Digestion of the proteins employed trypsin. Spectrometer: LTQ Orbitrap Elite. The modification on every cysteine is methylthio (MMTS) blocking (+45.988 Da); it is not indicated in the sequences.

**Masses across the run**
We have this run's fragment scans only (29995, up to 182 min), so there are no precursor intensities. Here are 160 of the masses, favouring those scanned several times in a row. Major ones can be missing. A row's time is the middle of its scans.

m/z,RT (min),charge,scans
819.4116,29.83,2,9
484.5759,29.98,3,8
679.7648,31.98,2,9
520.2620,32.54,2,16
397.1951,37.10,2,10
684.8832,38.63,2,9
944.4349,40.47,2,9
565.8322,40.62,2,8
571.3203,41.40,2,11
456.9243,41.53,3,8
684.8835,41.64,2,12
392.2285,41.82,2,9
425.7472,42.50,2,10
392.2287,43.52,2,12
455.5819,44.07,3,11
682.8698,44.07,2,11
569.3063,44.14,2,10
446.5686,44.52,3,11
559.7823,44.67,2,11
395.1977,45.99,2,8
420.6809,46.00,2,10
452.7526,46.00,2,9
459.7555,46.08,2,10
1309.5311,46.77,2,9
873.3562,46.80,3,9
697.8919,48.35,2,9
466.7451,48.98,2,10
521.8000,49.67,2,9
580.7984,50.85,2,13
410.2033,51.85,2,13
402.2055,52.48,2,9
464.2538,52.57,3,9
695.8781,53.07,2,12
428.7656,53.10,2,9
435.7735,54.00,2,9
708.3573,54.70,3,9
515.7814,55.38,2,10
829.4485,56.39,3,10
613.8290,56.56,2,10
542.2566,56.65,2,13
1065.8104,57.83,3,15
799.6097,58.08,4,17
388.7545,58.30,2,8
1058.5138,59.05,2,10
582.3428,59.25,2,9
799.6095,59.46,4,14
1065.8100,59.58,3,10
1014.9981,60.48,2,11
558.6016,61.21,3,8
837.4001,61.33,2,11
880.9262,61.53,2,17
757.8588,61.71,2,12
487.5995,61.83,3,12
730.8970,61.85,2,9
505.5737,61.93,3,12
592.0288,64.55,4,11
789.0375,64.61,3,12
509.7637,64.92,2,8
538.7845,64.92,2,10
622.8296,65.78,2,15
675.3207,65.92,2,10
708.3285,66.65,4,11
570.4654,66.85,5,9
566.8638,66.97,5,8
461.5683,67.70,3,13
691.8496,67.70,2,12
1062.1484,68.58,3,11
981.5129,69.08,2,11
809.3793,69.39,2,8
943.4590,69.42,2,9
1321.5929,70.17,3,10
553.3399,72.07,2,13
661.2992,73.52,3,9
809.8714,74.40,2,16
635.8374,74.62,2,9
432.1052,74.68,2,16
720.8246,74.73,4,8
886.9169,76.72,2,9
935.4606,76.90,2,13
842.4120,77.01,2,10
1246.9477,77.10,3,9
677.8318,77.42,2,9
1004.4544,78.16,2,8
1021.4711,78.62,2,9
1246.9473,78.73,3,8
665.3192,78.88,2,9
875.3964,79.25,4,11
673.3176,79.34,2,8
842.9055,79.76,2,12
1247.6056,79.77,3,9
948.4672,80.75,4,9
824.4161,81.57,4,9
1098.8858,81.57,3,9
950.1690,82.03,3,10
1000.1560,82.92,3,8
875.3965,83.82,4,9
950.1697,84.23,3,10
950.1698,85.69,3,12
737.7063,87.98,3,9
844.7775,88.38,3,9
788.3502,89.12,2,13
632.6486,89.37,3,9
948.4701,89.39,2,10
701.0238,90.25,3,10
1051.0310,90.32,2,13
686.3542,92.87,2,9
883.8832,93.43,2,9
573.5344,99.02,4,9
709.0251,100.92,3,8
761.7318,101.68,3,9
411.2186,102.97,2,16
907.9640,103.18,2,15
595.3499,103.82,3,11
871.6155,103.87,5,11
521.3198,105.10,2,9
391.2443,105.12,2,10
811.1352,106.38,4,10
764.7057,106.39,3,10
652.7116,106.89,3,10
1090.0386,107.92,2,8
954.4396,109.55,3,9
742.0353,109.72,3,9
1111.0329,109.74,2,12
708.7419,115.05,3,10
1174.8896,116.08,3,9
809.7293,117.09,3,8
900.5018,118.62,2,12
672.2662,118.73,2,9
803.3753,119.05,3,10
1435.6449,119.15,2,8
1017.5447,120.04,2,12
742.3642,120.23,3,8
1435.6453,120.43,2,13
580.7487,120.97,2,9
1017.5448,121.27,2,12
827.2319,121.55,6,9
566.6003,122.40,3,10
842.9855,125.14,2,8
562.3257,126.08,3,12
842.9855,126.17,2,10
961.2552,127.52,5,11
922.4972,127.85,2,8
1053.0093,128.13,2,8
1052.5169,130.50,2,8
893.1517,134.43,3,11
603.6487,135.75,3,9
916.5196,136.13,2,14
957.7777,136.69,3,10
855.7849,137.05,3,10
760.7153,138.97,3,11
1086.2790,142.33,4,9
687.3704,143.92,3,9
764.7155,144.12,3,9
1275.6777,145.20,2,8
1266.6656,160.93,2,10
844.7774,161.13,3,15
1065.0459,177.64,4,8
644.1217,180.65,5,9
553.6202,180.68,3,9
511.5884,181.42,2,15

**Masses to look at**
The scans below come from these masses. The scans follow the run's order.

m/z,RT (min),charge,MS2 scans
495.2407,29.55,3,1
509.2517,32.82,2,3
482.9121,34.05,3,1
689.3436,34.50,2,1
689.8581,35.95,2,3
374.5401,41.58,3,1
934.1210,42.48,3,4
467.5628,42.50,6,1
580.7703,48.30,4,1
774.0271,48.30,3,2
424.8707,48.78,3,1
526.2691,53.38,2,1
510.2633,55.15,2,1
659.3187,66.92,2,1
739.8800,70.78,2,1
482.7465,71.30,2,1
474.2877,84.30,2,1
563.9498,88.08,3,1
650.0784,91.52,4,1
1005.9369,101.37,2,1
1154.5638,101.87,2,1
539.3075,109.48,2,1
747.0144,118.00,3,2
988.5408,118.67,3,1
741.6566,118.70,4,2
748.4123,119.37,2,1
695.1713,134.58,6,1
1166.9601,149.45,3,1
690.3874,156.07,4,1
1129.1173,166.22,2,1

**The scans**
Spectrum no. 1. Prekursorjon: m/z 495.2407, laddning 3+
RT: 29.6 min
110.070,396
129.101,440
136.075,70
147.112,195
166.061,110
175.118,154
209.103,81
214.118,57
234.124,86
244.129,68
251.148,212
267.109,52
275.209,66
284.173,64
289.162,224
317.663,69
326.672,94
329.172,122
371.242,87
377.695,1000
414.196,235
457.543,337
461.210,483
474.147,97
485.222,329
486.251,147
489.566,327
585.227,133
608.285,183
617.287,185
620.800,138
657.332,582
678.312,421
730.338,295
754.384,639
Best hit: KDDNEKPPVGN[+0.9840]GGR
Probability correct: 95%
Also possible: nothing close
Peak annotations:
175.118,y1 +R
289.162,y3 +GG
461.210,y5 +GN[+0.9840]
657.332,y7 +PV
329.172,y7^2+
754.384,y8 +P
377.695,y8^2+
620.800,y12^2+
678.312,y13^2+ +D
244.129,b2 +KD
730.338,b6
414.196,b7^2+ +P
489.566,precursor-NH3^3+
474.147,int. DDNE

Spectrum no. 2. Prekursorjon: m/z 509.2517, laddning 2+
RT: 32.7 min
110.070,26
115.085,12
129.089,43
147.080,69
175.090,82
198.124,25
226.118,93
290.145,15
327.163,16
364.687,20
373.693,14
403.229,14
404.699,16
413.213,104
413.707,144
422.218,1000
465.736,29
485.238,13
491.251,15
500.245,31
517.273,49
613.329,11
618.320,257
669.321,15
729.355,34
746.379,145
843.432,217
Best hit: SSPQTNLDR
Probability correct: 99%
Also possible: nothing close
Peak annotations:
290.145,y2 +DR
403.229,y3 +L
517.273,y4 +N
618.320,y5 +T
746.379,y6 +Q
373.693,y6^2+
843.432,y7 +P
422.218,y7^2+
465.736,y8^2+ +S
729.355,y6-NH3
364.687,y6-H2O^2+
413.213,y7-H2O^2+
413.707,y7-NH3^2+
500.245,precursor-H2O^2+
198.124,int. PQ-CO
226.118,int. PQ
669.321,int. PQTNLD

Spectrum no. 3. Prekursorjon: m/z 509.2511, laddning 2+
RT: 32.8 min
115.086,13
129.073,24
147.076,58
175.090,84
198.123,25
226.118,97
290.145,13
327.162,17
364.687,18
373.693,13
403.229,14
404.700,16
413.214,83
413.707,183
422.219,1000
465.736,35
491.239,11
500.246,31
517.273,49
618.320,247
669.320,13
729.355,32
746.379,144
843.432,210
The same precursor as scan 2 and at about the same time. Recurring here: scan 2's y3, y4, y5, y6, y6^2+, y7, y7^2+ and y8^2+.
Best hit: SSPQTNLDR
Probability correct: 99%
Also possible: nothing close
Peak annotations:
290.145,y2 +DR
403.229,y3 +L
517.273,y4 +N
618.320,y5 +T
746.379,y6 +Q
373.693,y6^2+
843.432,y7 +P
422.219,y7^2+
465.736,y8^2+ +S
729.355,y6-NH3
364.687,y6-H2O^2+
413.214,y7-H2O^2+
413.707,y7-NH3^2+
147.076,a2
500.246,precursor-H2O^2+
198.123,int. PQ-CO
226.118,int. PQ
669.320,int. PQTNLD

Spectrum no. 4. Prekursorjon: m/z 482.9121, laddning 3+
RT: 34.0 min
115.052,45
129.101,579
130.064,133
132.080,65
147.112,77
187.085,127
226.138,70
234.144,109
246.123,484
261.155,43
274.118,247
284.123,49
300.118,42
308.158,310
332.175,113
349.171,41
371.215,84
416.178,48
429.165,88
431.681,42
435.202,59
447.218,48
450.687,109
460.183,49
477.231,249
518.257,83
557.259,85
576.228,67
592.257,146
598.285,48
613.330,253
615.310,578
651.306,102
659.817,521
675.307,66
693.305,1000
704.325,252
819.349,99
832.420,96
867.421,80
Best hit: KPSDEFKPADANK
Probability correct: 99%
Also possible: nothing close
Peak annotations:
147.112,y1 +K
261.155,y2 +N
447.218,y4 +DA
518.257,y5 +A
615.310,y6 +P
308.158,y6^2+
659.817,y12^2+
557.259,b5
704.325,b6 +F
832.420,b7 +K
129.101,y1-H2O
598.285,y6-NH3
651.306,y12-NH3^2+
477.231,precursor-NH3^3+
284.123,int. PAD
300.118,int. PSD
576.228,int. PSDEF

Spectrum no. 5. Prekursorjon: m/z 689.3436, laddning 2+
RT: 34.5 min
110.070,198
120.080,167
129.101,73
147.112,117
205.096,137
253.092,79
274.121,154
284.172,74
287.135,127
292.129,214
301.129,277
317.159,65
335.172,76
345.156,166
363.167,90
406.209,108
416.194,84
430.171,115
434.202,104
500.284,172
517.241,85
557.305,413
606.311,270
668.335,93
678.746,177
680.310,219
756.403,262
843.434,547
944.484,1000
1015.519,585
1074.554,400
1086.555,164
Best hit: FGSAATSAQGPQQK
Probability correct: 99%
Also possible: nothing close
Peak annotations:
147.112,y1 +K
500.284,y4 +PQQ
557.305,y5 +G
756.403,y7 +AQ
843.434,y8 +S
944.484,y9 +T
1015.519,y10 +A
1086.555,y11 +A
205.096,b2 +FG
292.129,b3 +S
363.167,b4 +A
434.202,b5 +A
129.101,y1-H2O
668.335,y6-NH3
274.121,b3-H2O
345.156,b4-H2O
416.194,b5-H2O
517.241,b6-H2O
335.172,a4
406.209,a5
287.135,int. SAQ
120.080,immonium F

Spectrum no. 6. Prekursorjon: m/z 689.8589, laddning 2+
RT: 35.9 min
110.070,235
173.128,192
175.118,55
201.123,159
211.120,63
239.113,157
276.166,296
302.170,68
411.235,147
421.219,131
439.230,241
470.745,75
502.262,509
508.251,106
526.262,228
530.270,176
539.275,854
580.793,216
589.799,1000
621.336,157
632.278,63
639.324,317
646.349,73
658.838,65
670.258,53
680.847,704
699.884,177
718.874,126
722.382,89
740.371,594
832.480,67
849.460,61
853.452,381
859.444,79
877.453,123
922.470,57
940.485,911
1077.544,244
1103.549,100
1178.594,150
Best hit: SITHSITHPETR
Probability correct: 99%
Also possible: nothing close
Peak annotations:
175.118,y1 +R
276.166,y2 +T
502.262,y4 +PE
639.324,y5 +H
740.371,y6 +T
853.452,y7 +I
940.485,y8 +S
470.745,y8^2+
1077.544,y9 +H
539.275,y9^2+
1178.594,y10 +T
589.799,y10^2+
201.123,b2 +SI
302.170,b3 +T
439.230,b4 +H
526.262,b5 +S
877.453,b8 +ITH
1103.549,b10 +PE
922.470,y8-H2O
530.270,y9-H2O^2+
580.793,y10-H2O^2+
421.219,b4-H2O
508.251,b5-H2O
621.336,b6-H2O
722.382,b7-H2O
859.444,b8-H2O
173.128,a2
411.235,a4
849.460,a8
680.847,precursor-H2O^2+
211.120,int. TH-CO
239.113,int. TH
110.070,immonium H

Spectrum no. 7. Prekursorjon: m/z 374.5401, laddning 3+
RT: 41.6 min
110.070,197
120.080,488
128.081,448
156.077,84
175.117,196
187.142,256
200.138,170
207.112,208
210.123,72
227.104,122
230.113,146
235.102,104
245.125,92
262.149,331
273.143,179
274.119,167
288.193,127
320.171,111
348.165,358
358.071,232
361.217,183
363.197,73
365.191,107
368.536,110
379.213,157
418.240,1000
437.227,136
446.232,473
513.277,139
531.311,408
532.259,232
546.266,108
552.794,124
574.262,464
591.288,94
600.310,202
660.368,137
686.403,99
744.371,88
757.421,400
Best hit: QVHPEIGVSR
Probability correct: 99%
Also possible: nothing close
Peak annotations:
175.117,y1 +R
262.149,y2 +S
361.217,y3 +V
418.240,y4 +G
660.368,y6 +EI
757.421,y7 +P
379.213,y7^2+
365.191,b3 +QVH
591.288,b5 +PE
245.125,y2-NH3
210.123,b2-H2O
348.165,b3-NH3
574.262,b5-NH3
744.371,b7-NH3
200.138,a2
368.536,precursor-H2O^3+
227.104,int. PE
110.070,immonium H

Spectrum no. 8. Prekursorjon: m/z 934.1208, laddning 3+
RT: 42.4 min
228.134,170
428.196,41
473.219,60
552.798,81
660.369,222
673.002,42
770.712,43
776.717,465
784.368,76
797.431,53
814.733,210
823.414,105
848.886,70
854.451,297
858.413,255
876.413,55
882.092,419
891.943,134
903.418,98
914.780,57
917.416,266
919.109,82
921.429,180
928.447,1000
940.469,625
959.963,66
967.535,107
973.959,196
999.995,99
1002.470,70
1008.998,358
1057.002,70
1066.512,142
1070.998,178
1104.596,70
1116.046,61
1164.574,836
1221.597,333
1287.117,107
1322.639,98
Best hit: GVAMNPVDHPHGGGNQQHIGHPSTLSR
Probability correct: 99%
Also possible: nothing close
Peak annotations:
660.369,y6
797.431,y7 +H
854.451,y8 +G
967.535,y9 +I
1104.596,y10 +H
552.798,y10^2+
823.414,y16^2+
891.943,y17^2+ +H
940.469,y18^2+ +P
1008.998,y19^2+ +H
1066.512,y20^2+ +D
1116.046,y21^2+ +V
1164.574,y22^2+ +P
1221.597,y23^2+ +N
1287.117,y24^2+ +M
858.413,y24^3+
1322.639,y25^2+ +A
882.092,y25^3+
228.134,b3 +GVA
473.219,b5 +MN
784.368,b8 +PVD
921.429,b9 +H
848.886,b17^2+
917.416,b18^2+ +H
973.959,b19^2+ +I
1002.470,b20^2+ +G
1070.998,b21^2+ +H
999.995,y19-H2O^2+
903.418,b9-H2O
928.447,precursor-NH3^3+

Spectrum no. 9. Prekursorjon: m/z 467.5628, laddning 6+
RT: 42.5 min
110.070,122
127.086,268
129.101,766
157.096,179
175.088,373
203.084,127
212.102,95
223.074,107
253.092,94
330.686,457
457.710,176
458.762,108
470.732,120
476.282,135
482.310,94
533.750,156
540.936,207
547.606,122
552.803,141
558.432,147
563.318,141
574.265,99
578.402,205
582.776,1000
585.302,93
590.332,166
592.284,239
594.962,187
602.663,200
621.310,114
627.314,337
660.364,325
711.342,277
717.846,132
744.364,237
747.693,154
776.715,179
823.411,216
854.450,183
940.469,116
The same neutral mass as scan 8, in a different charge state and at about the same time. Shared peaks include scan 8's y6, y8, y10^2+, y16^2+ and y18^2+.
Best hit: GVAMNPVDHPHGGGNQQHIGHPSTLSR
Probability correct: 90%
Also possible: nothing close
Peak annotations:
476.282,y4
563.318,y5 +S
660.364,y6 +P
330.686,y6^2+
854.450,y8 +GH
552.803,y10^2+ +HI
823.411,y16^2+
594.962,y17^3+ +H
940.469,y18^2+ +P
627.314,y18^3+
711.342,y20^3+ +DH
744.364,y21^3+ +V
776.715,y22^3+ +P
157.096,b2 +GV
129.101,a2
203.084,int. AM
212.102,int. NP
253.092,int. DH
110.070,immonium H

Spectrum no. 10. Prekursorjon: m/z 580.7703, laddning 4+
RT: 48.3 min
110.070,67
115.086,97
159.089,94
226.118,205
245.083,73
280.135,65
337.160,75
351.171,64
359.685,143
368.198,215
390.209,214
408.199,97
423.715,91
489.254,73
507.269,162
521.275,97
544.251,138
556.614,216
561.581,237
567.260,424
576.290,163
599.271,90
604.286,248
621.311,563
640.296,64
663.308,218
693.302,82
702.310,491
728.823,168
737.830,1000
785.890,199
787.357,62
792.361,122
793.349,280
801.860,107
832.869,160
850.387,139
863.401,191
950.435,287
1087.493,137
Best hit: QAHAVNPQAGMQHSAESWGTGR
Probability correct: 99%
Also possible: nothing close
Peak annotations:
390.209,y4
576.290,y5 +W
792.361,y7 +ES
863.401,y8 +A
950.435,y9 +S
1087.493,y10 +H
544.251,y10^2+
702.310,y13^2+ +GMQ
737.830,y14^2+ +A
801.860,y15^2+ +Q
850.387,y16^2+ +P
567.260,y16^3+
337.160,b3 +QAH
408.199,b4 +A
507.269,b5 +V
621.311,b6 +N
359.685,b7^2+ +P
423.715,b8^2+ +Q
280.135,y5-NH3^2+
599.271,y11-H2O^2+
693.302,y13-H2O^2+
728.823,y14-H2O^2+
793.349,y15-NH3^2+
489.254,b5-H2O
604.286,b6-NH3
351.171,b7-NH3^2+
226.118,int. PQ
110.070,immonium H
159.089,immonium W

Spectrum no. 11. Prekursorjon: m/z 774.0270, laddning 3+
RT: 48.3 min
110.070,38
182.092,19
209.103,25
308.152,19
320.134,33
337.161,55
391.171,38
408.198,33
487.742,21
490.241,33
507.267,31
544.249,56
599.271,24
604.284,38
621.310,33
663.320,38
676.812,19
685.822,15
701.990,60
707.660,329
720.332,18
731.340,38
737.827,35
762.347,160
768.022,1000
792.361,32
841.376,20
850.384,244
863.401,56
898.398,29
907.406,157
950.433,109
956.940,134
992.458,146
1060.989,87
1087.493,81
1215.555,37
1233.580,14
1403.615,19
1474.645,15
Same neutral mass as scan 10, in a different charge state and at about the same time. Shared peaks include scan 10's b6, y7, y8, y9, y10, y10^2+, y14^2+ and y16^2+.
Best hit: QAHAVNPQAGMQHSAESWGTGR
Probability correct: 99%
Also possible: nothing close
Peak annotations:
663.320,y6
792.361,y7 +E
863.401,y8 +A
950.433,y9 +S
1087.493,y10 +H
544.249,y10^2+
1215.555,y11 +Q
1403.615,y13 +GM
1474.645,y14 +A
737.827,y14^2+
850.384,y16^2+ +PQ
907.406,y17^2+ +N
956.940,y18^2+ +V
992.458,y19^2+ +A
1060.989,y20^2+ +H
707.660,y20^3+
731.340,y21^3+ +A
337.161,b3 +QAH
408.198,b4 +A
507.267,b5 +V
621.310,b6 +N
487.742,b10^2+
1233.580,b12 +MQ
685.822,b13^2+ +H
599.271,y11-H2O^2+
841.376,y16-H2O^2+
898.398,y17-H2O^2+
182.092,b2-H2O
320.134,b3-NH3
391.171,b4-NH3
490.241,b5-NH3
604.284,b6-NH3
676.812,b13-H2O^2+
720.332,b14-H2O^2+
768.022,precursor-H2O^3+
209.103,int. AH
110.070,immonium H

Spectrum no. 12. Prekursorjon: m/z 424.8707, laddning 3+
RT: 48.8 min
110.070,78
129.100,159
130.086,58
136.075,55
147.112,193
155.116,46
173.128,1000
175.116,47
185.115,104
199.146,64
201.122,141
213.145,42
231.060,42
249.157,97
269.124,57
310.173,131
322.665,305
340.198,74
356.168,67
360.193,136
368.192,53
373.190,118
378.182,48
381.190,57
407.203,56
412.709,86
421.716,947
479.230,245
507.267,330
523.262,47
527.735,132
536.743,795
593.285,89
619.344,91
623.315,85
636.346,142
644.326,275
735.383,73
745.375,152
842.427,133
Best hit: SLDDPTHFANR
Probability correct: 99%
Also possible: nothing close
Peak annotations:
175.116,y1 +R
507.267,y4 +FAN
644.326,y5 +H
322.665,y5^2+
745.375,y6 +T
373.190,y6^2+
842.427,y7 +P
421.716,y7^2+
479.230,y8^2+ +D
536.743,y9^2+ +D
593.285,y10^2+ +L
201.122,b2 +SL
412.709,y7-H2O^2+
527.735,y9-H2O^2+
173.128,a2
231.060,int. DD
356.168,int. HFA
110.070,immonium H

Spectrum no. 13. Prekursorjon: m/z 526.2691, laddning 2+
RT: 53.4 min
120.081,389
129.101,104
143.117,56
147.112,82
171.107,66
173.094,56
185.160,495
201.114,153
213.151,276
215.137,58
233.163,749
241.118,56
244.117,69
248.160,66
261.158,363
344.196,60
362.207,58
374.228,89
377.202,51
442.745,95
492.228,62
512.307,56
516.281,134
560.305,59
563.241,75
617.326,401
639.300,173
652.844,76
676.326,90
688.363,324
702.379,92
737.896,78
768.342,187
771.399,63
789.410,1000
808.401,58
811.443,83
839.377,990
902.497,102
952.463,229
Best hit: VLAEFDETK
Probability correct: 99%
Also possible: nothing close
Peak annotations:
147.112,y1 +K
248.160,y2 +T
377.202,y3 +E
492.228,y4 +D
639.300,y5 +F
768.342,y6 +E
839.377,y7 +A
952.463,y8 +L
560.305,b5
129.101,y1-H2O
120.081,immonium F

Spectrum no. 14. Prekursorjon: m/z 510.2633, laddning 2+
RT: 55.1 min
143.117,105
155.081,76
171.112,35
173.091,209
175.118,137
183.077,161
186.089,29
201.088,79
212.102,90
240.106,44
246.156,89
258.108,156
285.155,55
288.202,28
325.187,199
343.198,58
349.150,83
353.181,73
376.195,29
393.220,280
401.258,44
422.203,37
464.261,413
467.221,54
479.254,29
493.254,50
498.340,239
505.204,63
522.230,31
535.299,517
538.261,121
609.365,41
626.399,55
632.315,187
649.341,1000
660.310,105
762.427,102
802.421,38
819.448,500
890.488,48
Best hit: EAGLNAAFAR
Probability correct: 90%
Also possible: nothing close
Peak annotations:
175.118,y1 +R
246.156,y2 +A
393.220,y3 +F
464.261,y4 +A
535.299,y5 +A
649.341,y6 +N
762.427,y7 +L
819.448,y8 +G
890.488,y9 +A
201.088,b2 +EA
258.108,b3 +G
376.195,y3-NH3
632.315,y6-NH3
802.421,y8-NH3
183.077,b2-H2O
353.181,b4-H2O
467.221,b5-H2O
538.261,b6-H2O
173.091,a2
143.117,int. GL-CO
171.112,int. GL
186.089,int. NA
285.155,int. GLN

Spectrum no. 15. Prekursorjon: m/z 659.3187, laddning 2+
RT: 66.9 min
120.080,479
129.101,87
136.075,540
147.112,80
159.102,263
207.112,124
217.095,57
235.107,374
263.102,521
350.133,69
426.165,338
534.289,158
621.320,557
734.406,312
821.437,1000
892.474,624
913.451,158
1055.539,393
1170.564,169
Best hit: FDYASLSSSNVK
Probability correct: 99%
Also possible: nothing close
Peak annotations:
147.112,y1 +K
534.289,y5
621.320,y6 +S
734.406,y7 +L
821.437,y8 +S
892.474,y9 +A
1055.539,y10 +Y
1170.564,y11 +D
263.102,b2 +FD
426.165,b3 +Y
129.101,y1-H2O
235.107,a2
350.133,int. DYA
120.080,immonium F
136.075,immonium Y

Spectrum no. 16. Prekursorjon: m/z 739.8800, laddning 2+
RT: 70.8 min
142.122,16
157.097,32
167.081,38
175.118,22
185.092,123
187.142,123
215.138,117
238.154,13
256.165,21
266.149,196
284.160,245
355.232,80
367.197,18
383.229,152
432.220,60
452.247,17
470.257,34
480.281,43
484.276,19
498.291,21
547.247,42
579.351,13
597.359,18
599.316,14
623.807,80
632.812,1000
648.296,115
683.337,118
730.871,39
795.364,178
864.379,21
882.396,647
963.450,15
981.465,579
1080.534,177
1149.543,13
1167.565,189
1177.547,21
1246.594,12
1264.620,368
Best hit: ITPSVVSFTDQER
Probability correct: 99%
Also possible: nothing close
Peak annotations:
175.118,y1 +R
432.220,y3 +QE
547.247,y4 +D
648.296,y5 +T
795.364,y6 +F
882.396,y7 +S
981.465,y8 +V
1080.534,y9 +V
1167.565,y10 +S
1264.620,y11 +P
632.812,y11^2+
683.337,y12^2+ +T
215.138,b2 +IT
498.291,b5 +PSV
597.359,b6 +V
864.379,y7-H2O
963.450,y8-H2O
623.807,y11-H2O^2+
480.281,b5-H2O
579.351,b6-H2O
187.142,a2
730.871,precursor-H2O^2+
157.097,int. PS-CO
167.081,int. PS-H2O
185.092,int. PS
266.149,int. PSV-H2O
284.160,int. PSV
383.229,int. PSVV

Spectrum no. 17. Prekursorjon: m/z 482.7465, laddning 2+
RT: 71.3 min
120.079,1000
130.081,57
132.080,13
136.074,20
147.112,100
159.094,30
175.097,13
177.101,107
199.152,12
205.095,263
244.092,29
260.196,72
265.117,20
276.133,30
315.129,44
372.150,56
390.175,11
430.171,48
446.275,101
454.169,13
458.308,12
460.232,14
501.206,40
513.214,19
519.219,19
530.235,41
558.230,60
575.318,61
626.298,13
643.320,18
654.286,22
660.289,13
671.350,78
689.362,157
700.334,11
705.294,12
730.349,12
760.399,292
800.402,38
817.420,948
Best hit: FGANEWLK
Probability correct: 99%
Also possible: nothing close
Peak annotations:
147.112,y1 +K
260.196,y2 +L
446.275,y3 +W
575.318,y4 +E
689.362,y5 +N
760.399,y6 +A
817.420,y7 +G
205.095,b2 +FG
276.133,b3 +A
390.175,b4 +N
519.219,b5 +E
705.294,b6 +W
671.350,y5-H2O
800.402,y7-NH3
501.206,b5-H2O
177.101,a2
244.092,int. NE
315.129,int. ANE
372.150,int. GANE
430.171,int. NEW
120.079,immonium F
159.094,immonium W

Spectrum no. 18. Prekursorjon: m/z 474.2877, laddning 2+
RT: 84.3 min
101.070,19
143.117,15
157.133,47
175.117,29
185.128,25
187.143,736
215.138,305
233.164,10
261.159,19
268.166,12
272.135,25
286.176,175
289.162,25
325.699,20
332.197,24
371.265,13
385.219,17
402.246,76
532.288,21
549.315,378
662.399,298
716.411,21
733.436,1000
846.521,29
Best hit: TLAIFLNR
Probability correct: 99%
Also possible: nothing close
Peak annotations:
175.117,y1 +R
289.162,y2 +N
402.246,y3 +L
549.315,y4 +F
662.399,y5 +I
733.436,y6 +A
846.521,y7 +L
215.138,b2 +TL
286.176,b3 +A
272.135,y2-NH3
385.219,y3-NH3
532.288,y4-NH3
716.411,y6-NH3
268.166,b3-H2O
187.143,a2
157.133,int. LA-CO
185.128,int. LA
233.164,int. IF-CO
261.159,int. IF
332.197,int. AIF

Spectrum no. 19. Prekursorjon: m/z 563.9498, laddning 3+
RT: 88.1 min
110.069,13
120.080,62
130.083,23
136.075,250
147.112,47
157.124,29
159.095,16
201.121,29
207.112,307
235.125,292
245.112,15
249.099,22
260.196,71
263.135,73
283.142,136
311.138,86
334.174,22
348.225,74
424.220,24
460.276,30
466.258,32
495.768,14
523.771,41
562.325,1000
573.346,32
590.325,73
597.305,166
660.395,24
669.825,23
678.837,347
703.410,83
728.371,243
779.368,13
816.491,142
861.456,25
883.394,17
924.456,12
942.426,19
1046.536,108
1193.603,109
Best hit: AYVYFDDKDIAELK
Probability correct: 99%
Also possible: nothing close
Peak annotations:
147.112,y1 +K
260.196,y2 +L
460.276,y4 +AE
466.258,y8^2+
1046.536,y9 +D
523.771,y9^2+
1193.603,y10 +F
597.305,y10^2+
678.837,y11^2+ +Y
728.371,y12^2+ +V
334.174,b3 +AYV
669.825,y11-H2O^2+
207.112,a2
283.142,int. YF-CO
311.138,int. YF
120.080,immonium F
136.075,immonium Y

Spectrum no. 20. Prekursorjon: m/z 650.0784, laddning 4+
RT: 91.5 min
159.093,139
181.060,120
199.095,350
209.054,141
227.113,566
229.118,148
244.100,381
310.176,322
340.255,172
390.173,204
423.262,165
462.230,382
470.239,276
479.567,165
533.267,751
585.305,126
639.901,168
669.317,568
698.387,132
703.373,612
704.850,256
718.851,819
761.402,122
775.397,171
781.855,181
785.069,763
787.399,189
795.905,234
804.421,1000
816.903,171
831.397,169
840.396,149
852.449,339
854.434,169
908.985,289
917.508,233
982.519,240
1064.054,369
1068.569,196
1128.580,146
Best hit: ENPEYFLLEGHHNVITGLASNNK at M+1
Probability correct: 99%
Also possible: nothing close
Peak annotations:
462.230,y4
533.267,y5 +A
703.373,y7 +GL
804.421,y8 +T
917.508,y9 +I
795.905,y15^2+
852.449,y16^2+ +L
908.985,y17^2+ +L
982.519,y18^2+ +F
1064.054,y19^2+ +Y
1128.580,y20^2+ +E
785.069,y21^3+ +P
840.396,b14^2+
787.399,y8-NH3
781.855,b13-H2O^2+
831.397,b14-H2O^2+

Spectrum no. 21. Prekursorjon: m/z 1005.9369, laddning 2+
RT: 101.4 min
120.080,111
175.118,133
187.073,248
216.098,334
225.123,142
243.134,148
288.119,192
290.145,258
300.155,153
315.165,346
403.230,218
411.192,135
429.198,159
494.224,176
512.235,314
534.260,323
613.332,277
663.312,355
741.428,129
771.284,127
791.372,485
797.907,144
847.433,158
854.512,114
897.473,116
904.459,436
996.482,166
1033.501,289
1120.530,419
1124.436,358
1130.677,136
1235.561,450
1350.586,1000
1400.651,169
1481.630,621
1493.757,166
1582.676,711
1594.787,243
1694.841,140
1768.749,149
Best hit: ELGETMDDSELQEMIDR
Probability correct: 99%
Also possible: nothing close
Peak annotations:
175.118,y1 +R
290.145,y2 +D
403.230,y3 +I
663.312,y5 +EM
791.372,y6 +Q
904.459,y7 +L
1033.501,y8 +E
1120.530,y9 +S
1235.561,y10 +D
1350.586,y11 +D
1481.630,y12 +M
1582.676,y13 +T
1768.749,y15 +GE
243.134,b2 +EL
300.155,b3 +G
429.198,b4 +E
225.123,b2-H2O
411.192,b4-H2O
512.235,b5-H2O
187.073,int. GE
288.119,int. GET

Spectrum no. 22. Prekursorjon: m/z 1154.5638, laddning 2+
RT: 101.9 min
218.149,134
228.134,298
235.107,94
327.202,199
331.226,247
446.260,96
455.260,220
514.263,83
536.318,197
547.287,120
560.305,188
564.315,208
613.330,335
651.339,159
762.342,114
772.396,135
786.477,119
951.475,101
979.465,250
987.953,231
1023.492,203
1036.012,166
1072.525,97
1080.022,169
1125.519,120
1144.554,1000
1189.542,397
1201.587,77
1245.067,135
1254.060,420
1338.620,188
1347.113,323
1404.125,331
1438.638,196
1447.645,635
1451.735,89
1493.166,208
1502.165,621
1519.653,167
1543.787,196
Best hit: SFINQGDWGNREDLINDLAK at M+3
Probability correct: 90%
Also possible: nothing close
Peak annotations:
218.149,y2 +AK
446.260,y4 +DL
560.305,y5 +N
786.477,y7 +LI
1543.787,y13
772.396,y13^2+
979.465,y17^2+
1036.012,y18^2+ +I
235.107,b2 +SF
762.342,b7
1519.653,b13
987.953,b17^2+
1080.022,b19^2+ +LA
1144.554,precursor-NH3^2+
514.263,int. REDL

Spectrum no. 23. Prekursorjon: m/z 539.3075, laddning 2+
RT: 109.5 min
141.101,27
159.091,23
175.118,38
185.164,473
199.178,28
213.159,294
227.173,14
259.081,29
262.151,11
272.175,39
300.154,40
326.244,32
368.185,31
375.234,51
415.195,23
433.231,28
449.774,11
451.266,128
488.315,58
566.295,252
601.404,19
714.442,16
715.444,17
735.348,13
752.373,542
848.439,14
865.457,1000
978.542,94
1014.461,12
Best hit: VILWDYLR
Probability correct: 99%
Also possible: nothing close
Peak annotations:
175.118,y1 +R
451.266,y3 +YL
566.295,y4 +D
752.373,y5 +W
865.457,y6 +L
433.231,y6^2+
978.542,y7 +I
213.159,b2 +VI
326.244,b3 +L
735.348,y5-NH3
185.164,a2
415.195,int. LWD
159.091,immonium W

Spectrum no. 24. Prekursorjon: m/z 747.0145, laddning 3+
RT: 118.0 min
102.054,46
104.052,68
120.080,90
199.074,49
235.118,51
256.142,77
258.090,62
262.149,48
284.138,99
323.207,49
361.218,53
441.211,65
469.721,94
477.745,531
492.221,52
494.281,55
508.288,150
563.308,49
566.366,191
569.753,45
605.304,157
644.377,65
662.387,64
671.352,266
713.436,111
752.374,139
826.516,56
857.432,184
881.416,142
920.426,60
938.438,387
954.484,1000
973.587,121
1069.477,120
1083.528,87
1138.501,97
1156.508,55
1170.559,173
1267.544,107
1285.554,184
Best hit: HPEQLFEGMSEPWYFVSR
Probability correct: 99%
Also possible: nothing close
Peak annotations:
262.149,y2 +SR
361.218,y3 +V
508.288,y4 +F
671.352,y5 +Y
857.432,y6 +W
954.484,y7 +P
477.745,y7^2+
1083.528,y8 +E
1170.559,y9 +S
235.118,b2 +HP
492.221,b4 +EQ
605.304,b5 +L
752.374,b6 +F
881.416,b7 +E
441.211,b7^2+
938.438,b8 +G
469.721,b8^2+
1069.477,b9 +M
1156.508,b10 +S
1285.554,b11 +E
920.426,b8-H2O
1138.501,b10-H2O
569.753,b10-H2O^2+
1267.544,b11-H2O
284.138,int. PW
102.054,immonium E
104.052,immonium M
120.080,immonium F

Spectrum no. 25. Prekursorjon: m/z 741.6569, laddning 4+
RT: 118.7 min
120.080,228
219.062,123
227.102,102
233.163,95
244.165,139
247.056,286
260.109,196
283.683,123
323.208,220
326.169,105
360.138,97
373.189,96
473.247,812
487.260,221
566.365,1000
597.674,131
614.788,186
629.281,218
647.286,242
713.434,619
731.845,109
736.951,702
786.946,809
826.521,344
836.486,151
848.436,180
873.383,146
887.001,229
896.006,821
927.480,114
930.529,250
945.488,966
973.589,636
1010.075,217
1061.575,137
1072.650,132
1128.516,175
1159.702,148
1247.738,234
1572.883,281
Best hit: MQIFVKTLTGKTITLDVEPSDTIDAVK
Probability correct: 60%
Also possible: nothing close
Peak annotations:
848.436,y8
945.488,y9 +P
473.247,y9^2+
260.109,b2 +MQ
373.189,b3 +I
896.006,b16^2+
597.674,b16^3+
1010.075,b18^2+ +VE
927.480,y9-H2O
887.001,b16-H2O^2+
326.169,int. VEP
629.281,int. PSDTID
120.080,immonium F

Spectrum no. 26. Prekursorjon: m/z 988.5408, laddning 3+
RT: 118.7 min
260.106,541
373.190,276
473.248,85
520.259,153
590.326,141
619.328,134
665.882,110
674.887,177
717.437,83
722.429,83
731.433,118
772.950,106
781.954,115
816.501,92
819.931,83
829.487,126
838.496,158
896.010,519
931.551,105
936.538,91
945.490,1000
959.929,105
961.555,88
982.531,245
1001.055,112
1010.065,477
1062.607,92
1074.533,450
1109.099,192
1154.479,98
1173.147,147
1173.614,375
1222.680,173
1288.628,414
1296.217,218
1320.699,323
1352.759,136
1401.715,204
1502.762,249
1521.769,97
Best hit: MQIFVKTLTGKTITLDVEPSDTIDAVK
Probability correct: 99%
Also possible: nothing close
Peak annotations:
945.490,y9
473.248,y9^2+
1074.533,y10 +E
1288.628,y12 +DV
1401.715,y13 +L
1502.762,y14 +T
1109.099,y21^2+
1173.147,y22^2+ +K
1222.680,y23^2+ +V
1296.217,y24^2+ +F
1352.759,y25^2+ +I
260.106,b2 +MQ
373.190,b3 +I
520.259,b4 +F
619.328,b5 +V
961.555,b8 +KTL
1062.607,b9 +T
674.887,b12^2+ +GKT
731.433,b13^2+ +I
781.954,b14^2+ +T
838.496,b15^2+ +L
896.010,b16^2+ +D
1010.065,b18^2+ +VE
665.882,b12-H2O^2+
722.429,b13-H2O^2+
772.950,b14-H2O^2+
829.487,b15-H2O^2+
936.538,b17-H2O^2+
1001.055,b18-H2O^2+
982.531,precursor-H2O^3+

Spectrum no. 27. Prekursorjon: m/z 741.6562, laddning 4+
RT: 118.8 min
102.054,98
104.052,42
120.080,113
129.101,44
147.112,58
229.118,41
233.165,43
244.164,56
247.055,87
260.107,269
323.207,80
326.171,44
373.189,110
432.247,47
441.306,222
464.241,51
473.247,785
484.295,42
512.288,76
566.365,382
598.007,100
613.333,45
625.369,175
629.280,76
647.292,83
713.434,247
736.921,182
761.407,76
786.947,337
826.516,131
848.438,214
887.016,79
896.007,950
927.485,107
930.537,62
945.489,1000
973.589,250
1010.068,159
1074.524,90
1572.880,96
The same neutral mass as scan 26, in a different charge state and at about the same time. Shared peaks include scan 26's b2, b3, b16^2+, b18^2+, y9, y9^2+ and y10.
Best hit: MQIFVKTLTGKTITLDVEPSDTIDAVK
Probability correct: 90%
Also possible: nothing close
Peak annotations:
147.112,y1 +K
432.247,y4 +DAV
761.407,y7 +DTI
848.438,y8 +S
945.489,y9 +P
473.247,y9^2+
1074.524,y10 +E
260.107,b2 +MQ
373.189,b3 +I
896.007,b16^2+
1010.068,b18^2+ +VE
129.101,y1-H2O
927.485,y9-H2O
464.241,y9-H2O^2+
887.016,b16-H2O^2+
229.118,int. LD
326.171,int. VEP
629.280,int. PSDTID
102.054,immonium E
104.052,immonium M
120.080,immonium F

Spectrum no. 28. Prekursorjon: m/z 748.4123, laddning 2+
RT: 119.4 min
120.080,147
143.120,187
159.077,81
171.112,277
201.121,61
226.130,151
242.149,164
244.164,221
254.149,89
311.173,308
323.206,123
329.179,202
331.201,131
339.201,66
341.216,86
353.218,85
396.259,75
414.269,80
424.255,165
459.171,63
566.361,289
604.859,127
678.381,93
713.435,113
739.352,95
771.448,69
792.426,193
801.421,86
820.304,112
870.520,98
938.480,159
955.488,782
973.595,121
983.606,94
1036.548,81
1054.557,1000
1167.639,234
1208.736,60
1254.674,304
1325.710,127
Best hit: GLASIVYNLSFSPK
Probability correct: 99%
Also possible: nothing close
Peak annotations:
244.164,y2 +PK
331.201,y3 +S
678.381,y6 +LSF
792.426,y7 +N
955.488,y8 +Y
1054.557,y9 +V
1167.639,y10 +I
1254.674,y11 +S
1325.710,y12 +A
171.112,b2 +GL
242.149,b3 +A
329.179,b4 +S
1036.548,y9-H2O
311.173,b4-H2O
424.255,b5-H2O
801.421,b8-NH3
143.120,a2
159.077,int. AS
201.121,int. SI
120.080,immonium F

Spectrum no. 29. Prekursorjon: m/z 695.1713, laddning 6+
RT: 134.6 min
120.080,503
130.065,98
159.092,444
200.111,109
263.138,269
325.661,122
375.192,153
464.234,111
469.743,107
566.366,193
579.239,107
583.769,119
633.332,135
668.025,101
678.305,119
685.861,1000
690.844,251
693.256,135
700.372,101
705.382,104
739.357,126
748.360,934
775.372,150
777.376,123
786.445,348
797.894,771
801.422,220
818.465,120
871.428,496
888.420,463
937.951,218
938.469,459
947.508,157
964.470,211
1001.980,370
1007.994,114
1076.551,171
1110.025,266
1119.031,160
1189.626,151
Best hit: unassigned

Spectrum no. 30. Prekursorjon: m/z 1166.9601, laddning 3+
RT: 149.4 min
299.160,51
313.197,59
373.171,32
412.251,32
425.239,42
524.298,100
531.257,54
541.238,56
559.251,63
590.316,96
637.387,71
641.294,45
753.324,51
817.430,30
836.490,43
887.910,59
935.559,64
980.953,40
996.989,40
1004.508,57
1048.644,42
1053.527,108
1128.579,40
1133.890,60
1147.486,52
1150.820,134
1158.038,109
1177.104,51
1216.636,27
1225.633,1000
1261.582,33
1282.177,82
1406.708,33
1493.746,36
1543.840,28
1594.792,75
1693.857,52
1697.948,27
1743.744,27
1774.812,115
Best hit: VGAIAPIDVVIPPGPTGMDPASIQFFHALQIPTK at M+1
Probability correct: 60%
Also possible: nothing close
Peak annotations:
1697.948,y15
1128.579,y21^2+
1177.104,y22^2+ +P
1225.633,y23^2+ +P
1282.177,y24^2+ +I
1543.840,y29^2+
836.490,b9
935.559,b10 +V
1048.644,b11 +I
1216.636,y23-H2O^2+
425.239,int. PIDV

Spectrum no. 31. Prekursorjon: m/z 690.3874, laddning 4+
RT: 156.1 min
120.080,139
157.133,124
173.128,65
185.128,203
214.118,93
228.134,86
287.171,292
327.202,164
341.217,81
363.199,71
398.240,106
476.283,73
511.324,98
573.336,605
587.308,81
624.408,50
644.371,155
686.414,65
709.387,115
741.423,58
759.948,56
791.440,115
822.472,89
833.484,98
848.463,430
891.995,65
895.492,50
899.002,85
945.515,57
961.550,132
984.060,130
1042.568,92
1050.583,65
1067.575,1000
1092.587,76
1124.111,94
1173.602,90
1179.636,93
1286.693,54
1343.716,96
Best hit: LAVNLIPFPRLHFFMIGFAPLTSR at M+1
Probability correct: 90%
Also possible: nothing close
Peak annotations:
363.199,y3 +TSR
476.283,y4 +L
573.336,y5 +P
287.171,y5^2+
644.371,y6 +A
791.440,y7 +F
848.463,y8 +G
961.550,y9 +I
1092.587,y10 +M
945.515,y16^2+
1067.575,y18^2+ +PF
1124.111,y19^2+ +I
185.128,b2 +LA
398.240,b4 +VN
511.324,b5 +L
624.408,b6 +I
686.414,b12^2+
759.948,b13^2+ +F
833.484,b14^2+ +F
899.002,b15^2+ +M
984.060,b17^2+ +IG
157.133,a2
214.118,int. VN
228.134,int. NL
327.202,int. VNL
341.217,int. NLI
120.080,immonium F

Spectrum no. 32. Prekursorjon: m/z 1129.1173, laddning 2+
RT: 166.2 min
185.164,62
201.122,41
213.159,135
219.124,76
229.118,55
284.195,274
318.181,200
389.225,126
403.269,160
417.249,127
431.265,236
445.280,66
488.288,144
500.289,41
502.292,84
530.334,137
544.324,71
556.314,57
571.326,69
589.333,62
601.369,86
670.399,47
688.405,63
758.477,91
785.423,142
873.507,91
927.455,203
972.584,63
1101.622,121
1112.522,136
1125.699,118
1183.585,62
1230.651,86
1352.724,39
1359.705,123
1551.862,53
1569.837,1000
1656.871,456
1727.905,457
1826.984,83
Best hit: IVAFVASPIEEEVDTLVNLAK
Probability correct: 99%
Also possible: nothing close
Peak annotations:
445.280,y4
758.477,y7 +TLV
873.507,y8 +D
972.584,y9 +V
1101.622,y10 +E
1230.651,y11 +E
1359.705,y12 +E
1569.837,y14 +PI
785.423,y14^2+
1656.871,y15 +S
1727.905,y16 +A
1826.984,y17 +V
213.159,b2 +IV
284.195,b3 +A
431.265,b4 +F
530.334,b5 +V
601.369,b6 +A
688.405,b7 +S
201.122,y2-NH3
670.399,b7-H2O
185.164,a2
403.269,a4
229.118,int. EV
318.181,int. VAF
417.249,int. VAFV

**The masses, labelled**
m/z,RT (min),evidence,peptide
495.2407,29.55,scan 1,KDDNEKPPVGN[+0.9840]GGR
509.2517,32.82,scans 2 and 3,SSPQTNLDR
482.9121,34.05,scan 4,KPSDEFKPADANK
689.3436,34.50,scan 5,FGSAATSAQGPQQK
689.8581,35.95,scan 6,SITHSITHPETR
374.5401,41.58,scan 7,QVHPEIGVSR
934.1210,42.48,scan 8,GVAMNPVDHPHGGGNQQHIGHPSTLSR
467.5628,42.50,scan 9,GVAMNPVDHPHGGGNQQHIGHPSTLSR
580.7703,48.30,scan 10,QAHAVNPQAGMQHSAESWGTGR
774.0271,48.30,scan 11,QAHAVNPQAGMQHSAESWGTGR
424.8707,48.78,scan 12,SLDDPTHFANR
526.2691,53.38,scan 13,VLAEFDETK
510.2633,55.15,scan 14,EAGLNAAFAR
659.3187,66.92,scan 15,FDYASLSSSNVK
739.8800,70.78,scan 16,ITPSVVSFTDQER
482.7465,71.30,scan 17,FGANEWLK
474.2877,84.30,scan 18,TLAIFLNR
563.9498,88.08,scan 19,AYVYFDDKDIAELK
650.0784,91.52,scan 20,ENPEYFLLEGHHNVITGLASNNK at M+1
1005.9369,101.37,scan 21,ELGETMDDSELQEMIDR
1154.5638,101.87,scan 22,SFINQGDWGNREDLINDLAK at M+3
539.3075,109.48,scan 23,VILWDYLR
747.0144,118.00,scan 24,HPEQLFEGMSEPWYFVSR
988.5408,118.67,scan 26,MQIFVKTLTGKTITLDVEPSDTIDAVK
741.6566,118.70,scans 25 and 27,MQIFVKTLTGKTITLDVEPSDTIDAVK
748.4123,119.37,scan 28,GLASIVYNLSFSPK
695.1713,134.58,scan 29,unlabelled
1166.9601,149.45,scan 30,VGAIAPIDVVIPPGPTGMDPASIQFFHALQIPTK at M+1 (uncertain)
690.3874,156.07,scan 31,LAVNLIPFPRLHFFMIGFAPLTSR at M+1
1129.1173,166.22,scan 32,IVAFVASPIEEEVDTLVNLAK